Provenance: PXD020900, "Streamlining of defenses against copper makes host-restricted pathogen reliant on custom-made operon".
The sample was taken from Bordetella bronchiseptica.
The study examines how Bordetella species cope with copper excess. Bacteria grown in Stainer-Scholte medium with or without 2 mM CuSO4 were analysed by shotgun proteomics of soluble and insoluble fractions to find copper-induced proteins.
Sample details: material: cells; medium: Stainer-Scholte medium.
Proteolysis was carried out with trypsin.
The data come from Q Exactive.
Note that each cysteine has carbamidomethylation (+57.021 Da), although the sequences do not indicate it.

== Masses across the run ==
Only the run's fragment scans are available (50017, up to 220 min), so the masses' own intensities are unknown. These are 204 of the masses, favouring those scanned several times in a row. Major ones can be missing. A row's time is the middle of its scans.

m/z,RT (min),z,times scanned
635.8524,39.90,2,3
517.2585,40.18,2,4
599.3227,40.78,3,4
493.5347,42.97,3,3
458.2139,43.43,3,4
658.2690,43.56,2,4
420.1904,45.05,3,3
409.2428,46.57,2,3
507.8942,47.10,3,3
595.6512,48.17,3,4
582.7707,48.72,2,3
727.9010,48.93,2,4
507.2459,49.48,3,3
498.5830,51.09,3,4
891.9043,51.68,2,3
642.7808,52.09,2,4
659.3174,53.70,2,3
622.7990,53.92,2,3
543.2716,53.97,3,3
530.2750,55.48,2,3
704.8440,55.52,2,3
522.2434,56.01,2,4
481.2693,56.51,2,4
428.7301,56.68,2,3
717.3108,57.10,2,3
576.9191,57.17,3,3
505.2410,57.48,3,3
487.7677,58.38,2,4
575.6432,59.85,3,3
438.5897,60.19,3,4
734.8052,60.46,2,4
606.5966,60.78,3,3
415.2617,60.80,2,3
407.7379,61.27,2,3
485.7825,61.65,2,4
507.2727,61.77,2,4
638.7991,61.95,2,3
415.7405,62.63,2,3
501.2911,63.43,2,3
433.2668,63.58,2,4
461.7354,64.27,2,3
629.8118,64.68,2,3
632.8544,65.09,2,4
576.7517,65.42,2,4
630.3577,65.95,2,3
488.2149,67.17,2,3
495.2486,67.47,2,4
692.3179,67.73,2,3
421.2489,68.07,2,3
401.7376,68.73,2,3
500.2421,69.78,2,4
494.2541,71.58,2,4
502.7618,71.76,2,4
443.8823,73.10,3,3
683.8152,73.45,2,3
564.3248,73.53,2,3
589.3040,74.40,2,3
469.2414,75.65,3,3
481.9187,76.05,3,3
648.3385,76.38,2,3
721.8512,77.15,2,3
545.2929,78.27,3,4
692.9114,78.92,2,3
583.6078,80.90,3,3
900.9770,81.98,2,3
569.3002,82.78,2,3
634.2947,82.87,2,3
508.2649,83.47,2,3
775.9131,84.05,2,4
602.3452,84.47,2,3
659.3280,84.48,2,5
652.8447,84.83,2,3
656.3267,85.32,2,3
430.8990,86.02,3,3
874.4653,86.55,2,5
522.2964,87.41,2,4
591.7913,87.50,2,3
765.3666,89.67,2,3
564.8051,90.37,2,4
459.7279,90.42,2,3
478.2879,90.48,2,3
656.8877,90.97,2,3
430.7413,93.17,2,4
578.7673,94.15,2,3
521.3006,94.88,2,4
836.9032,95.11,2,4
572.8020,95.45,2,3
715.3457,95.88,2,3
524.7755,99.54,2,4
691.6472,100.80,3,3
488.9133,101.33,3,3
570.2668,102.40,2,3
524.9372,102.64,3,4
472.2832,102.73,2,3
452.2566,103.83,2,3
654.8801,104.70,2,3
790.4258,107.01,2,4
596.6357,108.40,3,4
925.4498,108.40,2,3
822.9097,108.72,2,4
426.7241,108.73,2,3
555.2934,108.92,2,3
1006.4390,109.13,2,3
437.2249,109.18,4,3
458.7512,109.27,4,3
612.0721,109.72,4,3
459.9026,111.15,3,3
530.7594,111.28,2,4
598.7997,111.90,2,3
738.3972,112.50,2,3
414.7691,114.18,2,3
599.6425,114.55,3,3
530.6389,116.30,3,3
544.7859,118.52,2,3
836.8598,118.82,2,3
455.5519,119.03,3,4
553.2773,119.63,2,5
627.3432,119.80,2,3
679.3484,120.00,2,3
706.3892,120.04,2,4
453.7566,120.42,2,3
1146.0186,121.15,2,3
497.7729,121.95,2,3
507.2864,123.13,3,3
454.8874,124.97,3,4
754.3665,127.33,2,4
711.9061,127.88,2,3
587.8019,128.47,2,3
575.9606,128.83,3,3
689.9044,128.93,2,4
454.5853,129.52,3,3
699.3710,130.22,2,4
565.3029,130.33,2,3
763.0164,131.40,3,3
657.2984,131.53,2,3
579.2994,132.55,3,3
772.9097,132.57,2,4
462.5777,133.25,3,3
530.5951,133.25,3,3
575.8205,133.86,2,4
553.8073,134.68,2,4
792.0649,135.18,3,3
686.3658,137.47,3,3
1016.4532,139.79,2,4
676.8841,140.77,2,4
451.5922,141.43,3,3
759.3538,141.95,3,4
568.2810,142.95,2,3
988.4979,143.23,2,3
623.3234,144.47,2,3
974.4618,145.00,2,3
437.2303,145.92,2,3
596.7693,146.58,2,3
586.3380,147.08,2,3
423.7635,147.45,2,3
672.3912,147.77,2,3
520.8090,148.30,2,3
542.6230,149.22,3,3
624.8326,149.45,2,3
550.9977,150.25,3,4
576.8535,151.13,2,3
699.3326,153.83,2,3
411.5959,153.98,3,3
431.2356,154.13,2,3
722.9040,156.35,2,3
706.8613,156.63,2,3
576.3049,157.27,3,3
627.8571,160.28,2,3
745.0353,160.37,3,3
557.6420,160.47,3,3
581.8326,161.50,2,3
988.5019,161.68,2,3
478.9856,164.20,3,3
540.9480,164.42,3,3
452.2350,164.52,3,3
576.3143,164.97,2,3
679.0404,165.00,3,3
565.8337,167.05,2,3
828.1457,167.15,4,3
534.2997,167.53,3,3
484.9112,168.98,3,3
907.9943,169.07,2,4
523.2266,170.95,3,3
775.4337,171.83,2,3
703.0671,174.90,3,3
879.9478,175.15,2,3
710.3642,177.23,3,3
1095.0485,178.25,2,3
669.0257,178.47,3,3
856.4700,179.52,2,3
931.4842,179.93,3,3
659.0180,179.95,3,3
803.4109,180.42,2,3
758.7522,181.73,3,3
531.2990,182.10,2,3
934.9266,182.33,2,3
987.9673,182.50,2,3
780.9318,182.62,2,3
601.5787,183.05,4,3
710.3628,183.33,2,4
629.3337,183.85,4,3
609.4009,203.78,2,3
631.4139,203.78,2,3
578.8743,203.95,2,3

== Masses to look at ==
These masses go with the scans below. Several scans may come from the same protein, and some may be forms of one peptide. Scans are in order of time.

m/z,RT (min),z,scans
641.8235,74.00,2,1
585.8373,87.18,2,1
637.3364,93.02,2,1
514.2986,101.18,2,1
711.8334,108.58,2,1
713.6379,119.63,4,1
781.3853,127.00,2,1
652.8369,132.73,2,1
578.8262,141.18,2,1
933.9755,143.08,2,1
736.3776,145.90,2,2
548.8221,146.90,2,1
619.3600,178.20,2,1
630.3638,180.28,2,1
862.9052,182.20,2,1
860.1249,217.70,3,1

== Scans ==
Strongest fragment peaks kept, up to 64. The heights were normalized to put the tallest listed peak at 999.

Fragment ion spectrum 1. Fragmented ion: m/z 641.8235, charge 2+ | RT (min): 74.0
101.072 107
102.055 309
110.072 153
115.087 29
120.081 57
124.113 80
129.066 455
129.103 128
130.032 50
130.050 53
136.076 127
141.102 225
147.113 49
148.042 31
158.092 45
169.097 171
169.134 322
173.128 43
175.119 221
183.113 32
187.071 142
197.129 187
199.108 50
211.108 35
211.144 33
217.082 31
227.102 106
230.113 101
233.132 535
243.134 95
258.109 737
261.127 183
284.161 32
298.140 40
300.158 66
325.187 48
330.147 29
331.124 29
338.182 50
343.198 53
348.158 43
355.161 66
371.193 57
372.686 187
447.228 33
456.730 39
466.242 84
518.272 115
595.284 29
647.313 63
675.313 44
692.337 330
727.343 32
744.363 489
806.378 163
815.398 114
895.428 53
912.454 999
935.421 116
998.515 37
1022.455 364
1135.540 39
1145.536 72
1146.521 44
Ions assigned: y1 (175.12), y4 (447.23), y5 (518.27), y6 (647.31), y7 (744.36), y7 2+ (372.69), y8 (815.40), y9 (912.45), y9 2+ (456.73), b2 (129.07), b3 (258.11), b4 (371.19), y1-NH3 (158.09), y7-NH3 (727.34), y9-NH3 (895.43), a2 (101.07), a3 (230.11), a4 (343.20), int PA-CO (141.10), int PA (169.10), int GE (187.07), int PE-CO (199.11), int LP (211.14), int PE (227.10), int EL (243.13), int APE (298.14), int GEL (300.16), Imm-E (102.06)
Match: AGELPAPEANGTR
Confidence: 99%
Probable co-eluting peptide: M(ox)LSENPEQYR (2+, m/z 641.79): b2 (261.13), y2 (338.18), b3 (348.16), y3 (466.24), y4 (595.28), y5 (692.34), y6 (806.38), y7 (935.42), y8 (1022.46), y9 (1135.54)

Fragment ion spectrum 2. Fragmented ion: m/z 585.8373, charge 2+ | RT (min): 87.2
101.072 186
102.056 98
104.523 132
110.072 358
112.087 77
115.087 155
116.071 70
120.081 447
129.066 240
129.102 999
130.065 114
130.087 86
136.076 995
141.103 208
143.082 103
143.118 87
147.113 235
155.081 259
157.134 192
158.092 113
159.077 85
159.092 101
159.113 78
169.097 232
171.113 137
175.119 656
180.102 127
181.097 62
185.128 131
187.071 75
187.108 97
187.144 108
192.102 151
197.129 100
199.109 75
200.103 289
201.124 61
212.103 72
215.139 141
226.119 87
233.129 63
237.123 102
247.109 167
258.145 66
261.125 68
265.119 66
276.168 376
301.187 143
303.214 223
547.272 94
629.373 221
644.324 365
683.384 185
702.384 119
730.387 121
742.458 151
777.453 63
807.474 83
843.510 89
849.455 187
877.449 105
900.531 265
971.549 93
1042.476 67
Ions assigned: y1 (175.12), y6 (629.37), y7 (742.46), y8 (843.51), y9 (900.53), b2 (129.07), b3 (200.10), y1-NH3 (158.09), a2 (101.07), Imm-R-NH3 (112.09)
Match: AGAAGTLGAQVVR
Confidence: 90%

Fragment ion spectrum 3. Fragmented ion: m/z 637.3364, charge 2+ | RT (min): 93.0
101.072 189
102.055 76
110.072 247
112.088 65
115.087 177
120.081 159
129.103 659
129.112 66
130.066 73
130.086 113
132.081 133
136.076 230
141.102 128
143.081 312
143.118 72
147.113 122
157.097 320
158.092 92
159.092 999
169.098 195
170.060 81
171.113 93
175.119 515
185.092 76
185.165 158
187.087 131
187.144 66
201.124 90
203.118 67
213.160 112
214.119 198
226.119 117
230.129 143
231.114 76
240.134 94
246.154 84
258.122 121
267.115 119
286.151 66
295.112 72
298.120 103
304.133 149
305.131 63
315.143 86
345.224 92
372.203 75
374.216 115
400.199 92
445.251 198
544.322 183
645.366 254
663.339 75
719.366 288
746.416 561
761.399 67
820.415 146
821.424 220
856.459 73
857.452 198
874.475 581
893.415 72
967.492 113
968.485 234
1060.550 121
Ions assigned: y1 (175.12), y3 (374.22), y4 (445.25), y5 (544.32), y6 (645.37), y7 (746.42), y8 (874.48), y9 (1060.55), b2 (143.08), b3 (214.12), b4 (400.20), y1-NH3 (158.09), y2-NH3 (286.15), y8-H2O (856.46), y8-NH3 (857.45), a2 (115.09), a4 (372.20), int VA-CO (143.12), int VA (171.11), int TV (201.12), int AW-CO (230.13), int AW (258.12), int WQ (315.14), Imm-Q (101.07), Imm-R-NH3 (112.09), Imm-R (129.11), Imm-W (159.09)
Match: AAAWQTTVAAQR
Confidence: 99%
Probable co-eluting peptide: GVM(ox)FTGSTEVAR (2+, m/z 635.81): b2 (157.10), y2 (246.15), b3 (304.13), y3 (345.22), y7 (719.37), y8 (820.42), y9 (967.49)

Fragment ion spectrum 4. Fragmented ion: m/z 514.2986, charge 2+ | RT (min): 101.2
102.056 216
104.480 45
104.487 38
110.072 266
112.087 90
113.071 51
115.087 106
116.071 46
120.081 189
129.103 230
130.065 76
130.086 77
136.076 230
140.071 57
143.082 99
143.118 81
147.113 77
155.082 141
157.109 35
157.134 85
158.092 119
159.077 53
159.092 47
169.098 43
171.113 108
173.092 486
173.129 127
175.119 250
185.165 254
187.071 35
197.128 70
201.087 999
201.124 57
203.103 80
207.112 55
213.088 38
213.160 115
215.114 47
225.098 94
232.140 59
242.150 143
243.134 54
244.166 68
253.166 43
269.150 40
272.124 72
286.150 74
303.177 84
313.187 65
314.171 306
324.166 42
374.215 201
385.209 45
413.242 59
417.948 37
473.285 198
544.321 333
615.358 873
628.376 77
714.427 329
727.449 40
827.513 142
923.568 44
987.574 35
Ions assigned: y1 (175.12), y2 (232.14), y3 (303.18), y4 (374.22), y5 (473.29), y6 (544.32), y7 (615.36), y8 (714.43), y9 (827.51), b2 (201.09), b3 (314.17), b4 (413.24), y1-H2O (157.11), y1-NH3 (158.09), y2-NH3 (215.11), y3-NH3 (286.15), a2 (173.09), int AA-CO (115.09), int AA (143.08), int VA-CO (143.12), int VA (171.11), int LV-CO (185.17), int LV (213.16), int VAA (242.15), int EL (243.13), int AAVA (313.19), Imm-E (102.06), Imm-R-NH3 (112.09)
Match: AELVAAVAAGR
Confidence: 99%

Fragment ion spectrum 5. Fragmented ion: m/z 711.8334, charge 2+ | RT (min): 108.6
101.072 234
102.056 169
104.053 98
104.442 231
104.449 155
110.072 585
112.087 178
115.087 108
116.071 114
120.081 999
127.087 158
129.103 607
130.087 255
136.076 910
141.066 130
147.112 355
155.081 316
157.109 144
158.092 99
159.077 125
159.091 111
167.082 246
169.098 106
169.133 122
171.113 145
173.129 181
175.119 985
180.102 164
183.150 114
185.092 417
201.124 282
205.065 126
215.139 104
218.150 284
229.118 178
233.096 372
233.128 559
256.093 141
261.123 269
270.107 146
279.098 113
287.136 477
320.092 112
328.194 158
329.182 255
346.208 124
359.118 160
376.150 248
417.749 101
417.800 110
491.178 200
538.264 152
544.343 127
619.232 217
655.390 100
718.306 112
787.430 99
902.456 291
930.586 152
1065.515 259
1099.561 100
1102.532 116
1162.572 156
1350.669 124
Ions assigned: y1 (147.11), y2 (218.15), y3 (346.21), y5 (544.34), y7 (787.43), y8 (902.46), y9 (1065.52), y10 (1162.57), y1-H2O (129.10), y1-NH3 (130.09), y2-NH3 (201.12), y3-NH3 (329.18), y6-NH3 2+ (328.19), a1 (102.06), a2 (233.10), int DDQ (359.12), int PYD (376.15), int PYDD (491.18), int PYDDQ (619.23), int PYDDQV (718.31), Imm-Q (101.07), Imm-M (104.05), Imm-Y (136.08)
Match: EMPYDDQVVQAK
Confidence: 99%

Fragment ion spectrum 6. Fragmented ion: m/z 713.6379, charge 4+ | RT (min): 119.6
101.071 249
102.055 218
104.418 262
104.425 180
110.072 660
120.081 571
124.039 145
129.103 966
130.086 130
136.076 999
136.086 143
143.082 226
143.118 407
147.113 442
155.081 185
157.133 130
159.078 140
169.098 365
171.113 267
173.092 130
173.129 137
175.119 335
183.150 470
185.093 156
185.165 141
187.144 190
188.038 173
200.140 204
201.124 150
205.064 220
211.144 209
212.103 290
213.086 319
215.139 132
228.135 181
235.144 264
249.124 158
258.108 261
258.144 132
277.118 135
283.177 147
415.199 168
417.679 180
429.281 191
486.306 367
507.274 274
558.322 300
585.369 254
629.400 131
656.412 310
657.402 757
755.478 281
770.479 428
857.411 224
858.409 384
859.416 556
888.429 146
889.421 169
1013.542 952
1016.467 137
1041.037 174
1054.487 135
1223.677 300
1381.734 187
Ions assigned: no assignments
Match: none found

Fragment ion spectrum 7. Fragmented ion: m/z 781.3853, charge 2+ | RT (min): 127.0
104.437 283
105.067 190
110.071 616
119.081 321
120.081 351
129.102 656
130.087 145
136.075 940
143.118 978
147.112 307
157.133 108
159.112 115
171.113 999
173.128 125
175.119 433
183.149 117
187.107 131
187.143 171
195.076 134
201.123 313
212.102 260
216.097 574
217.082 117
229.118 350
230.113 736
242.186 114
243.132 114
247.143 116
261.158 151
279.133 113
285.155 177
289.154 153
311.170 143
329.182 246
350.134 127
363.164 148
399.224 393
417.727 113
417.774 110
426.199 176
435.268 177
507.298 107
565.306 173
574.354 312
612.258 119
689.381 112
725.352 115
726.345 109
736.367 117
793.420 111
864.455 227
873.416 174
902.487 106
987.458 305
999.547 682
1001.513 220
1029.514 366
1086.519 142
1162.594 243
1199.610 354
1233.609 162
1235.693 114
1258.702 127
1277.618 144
Ions assigned: y1 (175.12), y3 (435.27), y6 (736.37), y7 (873.42), y8 (987.46), y9 (1086.52), y10 (1233.61), b2 (230.11), b3 (329.18), b2-H2O (212.10), b3-H2O (311.17), Imm-H (110.07), Imm-F (120.08)
Match: TQVFVNHEGDLFR
Confidence: 90%
Probable co-eluting peptide: AVLDYPNVDGELKK (2+, m/z 780.92): y1 (147.11), b2 (171.11), b4 (399.22), y5 (574.35), y6 (689.38), y8 (902.49), y9 (999.55)

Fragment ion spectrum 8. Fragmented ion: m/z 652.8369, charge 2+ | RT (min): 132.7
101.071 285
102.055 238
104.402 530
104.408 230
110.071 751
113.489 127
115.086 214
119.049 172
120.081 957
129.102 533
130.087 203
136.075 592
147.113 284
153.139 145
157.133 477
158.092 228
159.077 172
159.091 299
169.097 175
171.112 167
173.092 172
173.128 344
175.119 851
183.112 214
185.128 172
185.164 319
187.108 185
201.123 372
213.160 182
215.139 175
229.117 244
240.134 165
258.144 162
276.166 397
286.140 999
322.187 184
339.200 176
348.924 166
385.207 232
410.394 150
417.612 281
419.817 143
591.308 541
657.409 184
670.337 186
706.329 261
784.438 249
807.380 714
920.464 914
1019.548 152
Ions assigned: y1 (175.12), y2 (276.17), y5 (591.31), y6 (706.33), y7 (807.38), y8 (920.46), b3 (286.14), b4 (385.21), y1-NH3 (158.09), a3 (258.14), Imm-E (102.06)
Match: GDLVLTDVSETR
Confidence: 99%

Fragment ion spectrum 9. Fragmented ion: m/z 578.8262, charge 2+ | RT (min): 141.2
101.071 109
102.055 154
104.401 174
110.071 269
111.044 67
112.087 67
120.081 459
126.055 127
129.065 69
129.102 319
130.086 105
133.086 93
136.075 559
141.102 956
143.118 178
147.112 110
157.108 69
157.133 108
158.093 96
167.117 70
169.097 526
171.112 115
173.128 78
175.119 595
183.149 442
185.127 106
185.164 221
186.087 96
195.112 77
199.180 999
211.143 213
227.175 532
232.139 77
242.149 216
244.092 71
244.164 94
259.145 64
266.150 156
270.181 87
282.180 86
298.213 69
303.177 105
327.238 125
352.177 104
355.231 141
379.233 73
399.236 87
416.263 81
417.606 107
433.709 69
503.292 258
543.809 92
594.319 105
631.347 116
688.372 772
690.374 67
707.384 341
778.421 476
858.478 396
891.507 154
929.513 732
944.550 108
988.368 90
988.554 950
Ions assigned: y1 (175.12), y4 (416.26), y5 (503.29), y7 (707.38), y8 (778.42), y9 (891.51), y10 (988.55), b2 (169.10), b3 (266.15), b4 (379.23), y1-H2O (157.11), y1-NH3 (158.09), y4-NH3 (399.24), a2 (141.10), int LAG (242.15), int PLA (282.18), Imm-R-NH3 (112.09), Imm-F (120.08)
Match: APPLAGFSAAVR
Confidence: 99%
Probable co-eluting peptide: LLAGIGQSLAGR (2+, m/z 578.35): b2 (227.18), y2 (232.14), b3 (298.21), y3 (303.18), b4 (355.23), y6 (631.35), y7 (688.37), y9 (858.48), y10 (929.51)

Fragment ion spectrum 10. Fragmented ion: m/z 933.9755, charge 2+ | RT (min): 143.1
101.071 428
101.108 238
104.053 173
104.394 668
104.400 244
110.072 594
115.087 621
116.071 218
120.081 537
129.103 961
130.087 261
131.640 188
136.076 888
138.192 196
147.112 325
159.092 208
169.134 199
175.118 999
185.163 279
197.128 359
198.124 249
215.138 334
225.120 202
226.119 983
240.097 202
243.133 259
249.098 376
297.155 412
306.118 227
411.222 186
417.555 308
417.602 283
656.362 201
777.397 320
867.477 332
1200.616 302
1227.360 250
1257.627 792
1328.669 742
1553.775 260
Ions assigned: y1 (175.12), y7 (867.48), y10 (1200.62), y11 (1257.63), y12 (1328.67), y14 (1553.78), y14 2+ (777.40), b2 (243.13), b4 (411.22), b2-H2O (225.12), a2 (215.14), int APQ (297.16), Imm-Q (101.07), Imm-H (110.07), Imm-F (120.08)
Match: ELAPQAGGFEHNLQSLR
Confidence: 99%

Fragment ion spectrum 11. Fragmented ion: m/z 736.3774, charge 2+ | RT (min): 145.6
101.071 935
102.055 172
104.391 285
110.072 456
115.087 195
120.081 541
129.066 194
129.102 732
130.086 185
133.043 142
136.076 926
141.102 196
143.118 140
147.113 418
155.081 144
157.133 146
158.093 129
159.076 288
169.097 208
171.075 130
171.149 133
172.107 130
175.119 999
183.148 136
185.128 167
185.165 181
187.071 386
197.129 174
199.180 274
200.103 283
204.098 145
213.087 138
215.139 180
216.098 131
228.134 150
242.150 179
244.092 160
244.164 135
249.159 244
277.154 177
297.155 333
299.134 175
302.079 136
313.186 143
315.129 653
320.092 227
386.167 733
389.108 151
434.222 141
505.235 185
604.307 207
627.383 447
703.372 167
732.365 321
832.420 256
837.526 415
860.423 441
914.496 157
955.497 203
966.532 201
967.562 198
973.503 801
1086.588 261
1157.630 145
Ions assigned: y1 (175.12), y4 (505.24), y5 (604.31), y6 (732.37), y7 (860.42), y8 (973.50), y9 (1086.59), y10 (1157.63), b2 (187.07), b3 (315.13), b4 (386.17), y1-NH3 (158.09), y8-H2O (955.50), a2 (159.08), int QAI (313.19), Imm-Q (101.07)
Match: DAQAILQQVNTDR
Confidence: 99%

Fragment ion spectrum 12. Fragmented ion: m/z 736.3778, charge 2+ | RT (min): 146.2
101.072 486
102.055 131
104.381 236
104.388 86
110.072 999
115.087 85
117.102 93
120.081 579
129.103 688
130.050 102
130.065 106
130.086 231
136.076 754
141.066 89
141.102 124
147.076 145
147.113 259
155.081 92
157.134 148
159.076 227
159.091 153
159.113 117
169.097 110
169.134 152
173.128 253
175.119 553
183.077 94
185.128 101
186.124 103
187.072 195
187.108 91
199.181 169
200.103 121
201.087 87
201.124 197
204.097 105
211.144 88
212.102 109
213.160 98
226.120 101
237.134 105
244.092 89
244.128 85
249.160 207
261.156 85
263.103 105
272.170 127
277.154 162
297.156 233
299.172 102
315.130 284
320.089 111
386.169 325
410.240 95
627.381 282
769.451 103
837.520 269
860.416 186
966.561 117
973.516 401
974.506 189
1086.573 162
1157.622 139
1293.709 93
Same precursor as scan 11. The peaks in common include scan 11's b2, b3, b4, y1, y7, y8, y9 and y10.
Ions assigned: y1 (175.12), y7 (860.42), y8 (973.52), y9 (1086.57), y10 (1157.62), b2 (187.07), b3 (315.13), b4 (386.17), a2 (159.08), Imm-Q (101.07)
Match: DAQAILQQVNTDR
Confidence: 99%

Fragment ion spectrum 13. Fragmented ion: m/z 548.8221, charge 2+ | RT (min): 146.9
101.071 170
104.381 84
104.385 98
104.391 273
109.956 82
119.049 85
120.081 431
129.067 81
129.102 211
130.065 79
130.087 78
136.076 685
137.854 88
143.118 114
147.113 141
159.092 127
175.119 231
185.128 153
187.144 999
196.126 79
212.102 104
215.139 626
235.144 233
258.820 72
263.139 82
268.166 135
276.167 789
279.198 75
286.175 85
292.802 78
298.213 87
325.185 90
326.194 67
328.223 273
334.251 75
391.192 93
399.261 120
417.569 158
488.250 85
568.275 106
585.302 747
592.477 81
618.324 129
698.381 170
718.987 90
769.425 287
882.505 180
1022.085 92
Ions assigned: y1 (175.12), y2 (276.17), y3 (391.19), y4 (488.25), y5 (585.30), y6 (698.38), y7 (769.43), y8 (882.51), b2 (215.14), b3 (328.22), b4 (399.26), y5-NH3 (568.28), a2 (187.14), int LA (185.13), int LLA (298.21)
Match: TLLALPPDTR
Confidence: 99%

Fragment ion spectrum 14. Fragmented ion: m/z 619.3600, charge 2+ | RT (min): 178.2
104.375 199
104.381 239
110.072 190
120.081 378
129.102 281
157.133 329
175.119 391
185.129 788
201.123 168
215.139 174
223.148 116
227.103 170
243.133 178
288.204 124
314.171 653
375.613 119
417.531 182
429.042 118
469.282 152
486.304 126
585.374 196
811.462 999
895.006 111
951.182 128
Ions assigned: y1 (175.12), y2 (288.20), y4 (486.30), y5 (585.37), y7 (811.46), b2 (185.13), b3 (314.17), y4-NH3 (469.28), a2 (157.13), int TL (215.14), int PE (227.10), int EL (243.13)
Match: LAELPEVPTLR
Confidence: 99%

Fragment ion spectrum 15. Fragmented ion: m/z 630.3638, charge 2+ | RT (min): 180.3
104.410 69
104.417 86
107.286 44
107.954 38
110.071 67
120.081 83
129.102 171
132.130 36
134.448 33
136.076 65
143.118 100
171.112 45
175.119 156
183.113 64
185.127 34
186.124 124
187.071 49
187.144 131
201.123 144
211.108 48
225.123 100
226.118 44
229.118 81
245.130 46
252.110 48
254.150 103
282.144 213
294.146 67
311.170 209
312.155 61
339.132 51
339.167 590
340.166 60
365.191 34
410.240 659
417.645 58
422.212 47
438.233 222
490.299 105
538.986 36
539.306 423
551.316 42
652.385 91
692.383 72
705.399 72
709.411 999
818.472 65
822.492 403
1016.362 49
Ions assigned: y1 (175.12), y5 (539.31), y6 (652.39), y7 (709.41), y8 (822.49), b2 (225.12), b3 (282.14), b4 (339.17), b5 (438.23), b6 (551.32), y7-NH3 (692.38), a3 (254.15), a4 (311.17), a5 (410.24), int LG-CO (143.12), int LG (171.11), int GGH (252.11), int IGGH (365.19), Imm-H (110.07)
Match: (pyro)-QLGGVIGIGGHIR
Confidence: 99%

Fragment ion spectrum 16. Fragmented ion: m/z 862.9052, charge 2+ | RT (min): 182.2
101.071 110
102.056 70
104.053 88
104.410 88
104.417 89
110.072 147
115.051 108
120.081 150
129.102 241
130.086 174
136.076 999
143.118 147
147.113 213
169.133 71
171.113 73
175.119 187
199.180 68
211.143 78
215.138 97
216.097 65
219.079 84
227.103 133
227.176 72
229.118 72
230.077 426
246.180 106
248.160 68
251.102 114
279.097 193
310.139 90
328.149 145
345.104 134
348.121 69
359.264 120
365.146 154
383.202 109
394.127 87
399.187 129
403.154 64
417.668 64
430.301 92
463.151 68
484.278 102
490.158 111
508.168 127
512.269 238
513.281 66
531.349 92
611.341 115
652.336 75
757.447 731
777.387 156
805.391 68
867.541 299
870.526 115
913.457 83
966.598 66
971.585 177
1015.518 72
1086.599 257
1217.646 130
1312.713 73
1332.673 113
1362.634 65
Ions assigned: y1 (147.11), y2 (246.18), y3 (359.26), y4 (430.30), y5 (531.35), y7 (757.45), y8 (870.53), y9 (971.59), y10 (1086.60), y11 (1217.65), y12 (1332.67), b2 (115.05), b3 (230.08), b5 (508.17), y1-H2O (129.10), y1-NH3 (130.09), b5-H2O (490.16), int LP (211.14), int TL (215.14), int PE (227.10), int DY-CO (251.10), int DY (279.10), int PET-H2O (310.14), int PET (328.15), int MDT (348.12), int DYD (394.13), int PETA (399.19), int DMDT (463.15), int PETAL (512.27), int PETALV (611.34), Imm-E (102.06), Imm-M (104.05), Imm-Y (136.08)
Match: GGDYDMDTLPETALVK
Confidence: 99%

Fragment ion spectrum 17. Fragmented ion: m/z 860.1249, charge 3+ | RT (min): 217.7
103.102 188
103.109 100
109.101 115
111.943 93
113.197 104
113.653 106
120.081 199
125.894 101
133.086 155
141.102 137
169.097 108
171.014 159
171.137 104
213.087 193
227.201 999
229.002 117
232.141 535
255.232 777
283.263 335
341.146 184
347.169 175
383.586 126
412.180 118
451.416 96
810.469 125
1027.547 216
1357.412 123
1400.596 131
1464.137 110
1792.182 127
Ions assigned: no assignments
Match: unknown

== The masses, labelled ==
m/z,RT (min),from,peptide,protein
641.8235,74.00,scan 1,AGELPAPEANGTR,Metallo-beta-lactamase domain protein (A0ABR4RGN0)
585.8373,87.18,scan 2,AGAAGTLGAQVVR,Exported protein (A0A0H3LIZ9)
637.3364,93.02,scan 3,AAAWQTTVAAQR,Metallo-beta-lactamase domain protein (A0ABR4RGN0)
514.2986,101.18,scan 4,AELVAAVAAGR,BB4463
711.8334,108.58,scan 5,EMPYDDQVVQAK,lptE
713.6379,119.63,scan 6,unassigned,-
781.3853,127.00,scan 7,TQVFVNHEGDLFR,BB0073
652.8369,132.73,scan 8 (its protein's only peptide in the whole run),GDLVLTDVSETR,lptG (rests on one peptide)
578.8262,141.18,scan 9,APPLAGFSAAVR,BB0073
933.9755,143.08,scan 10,ELAPQAGGFEHNLQSLR,BB0073
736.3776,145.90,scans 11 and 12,DAQAILQQVNTDR,lptE
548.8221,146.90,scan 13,TLLALPPDTR,Metallo-beta-lactamase domain protein (A0ABR4RGN0)
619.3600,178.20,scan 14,LAELPEVPTLR,Exported protein (A0A0H3LIZ9)
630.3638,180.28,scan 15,(pyro)-QLGGVIGIGGHIR,Metallo-beta-lactamase domain protein (A0ABR4RGN0)
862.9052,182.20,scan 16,GGDYDMDTLPETALVK,BB4463
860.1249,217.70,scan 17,unassigned,-

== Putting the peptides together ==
- Scans 1, 3, 13 and 15: 4 peptides of Metallo-beta-lactamase domain protein (L490_5075, A0ABR4RGN0). These scans cover residues 85-97, 193-202, 215-226 and 268-280 of its 289 residues.
- Scans 2 and 14: 2 peptides of Exported protein (BB0674, A0A0H3LIZ9). These scans cover residues 66-78 and 227-237 of its 321 residues.
- Scans 4 and 16: 2 peptides of D-beta-D-heptose 1-phosphate adenylyltransferase (BB4463, Q7WF17). These scans cover residues 14-24 and 120-135 of its 162 residues.
- Scans 5, 11 and 12: 2 peptides of LPS-assembly lipoprotein LptE (lptE, A0ABR4R991). These scans cover residues 78-90 and 135-146 of its 219 residues.
- Scans 7, 9 and 10: 3 peptides of Deoxyguanosinetriphosphate triphosphohydrolase-like protein (BB0073, Q7WR83). These scans cover residues 59-71, 126-142 and 289-300 of its 384 residues.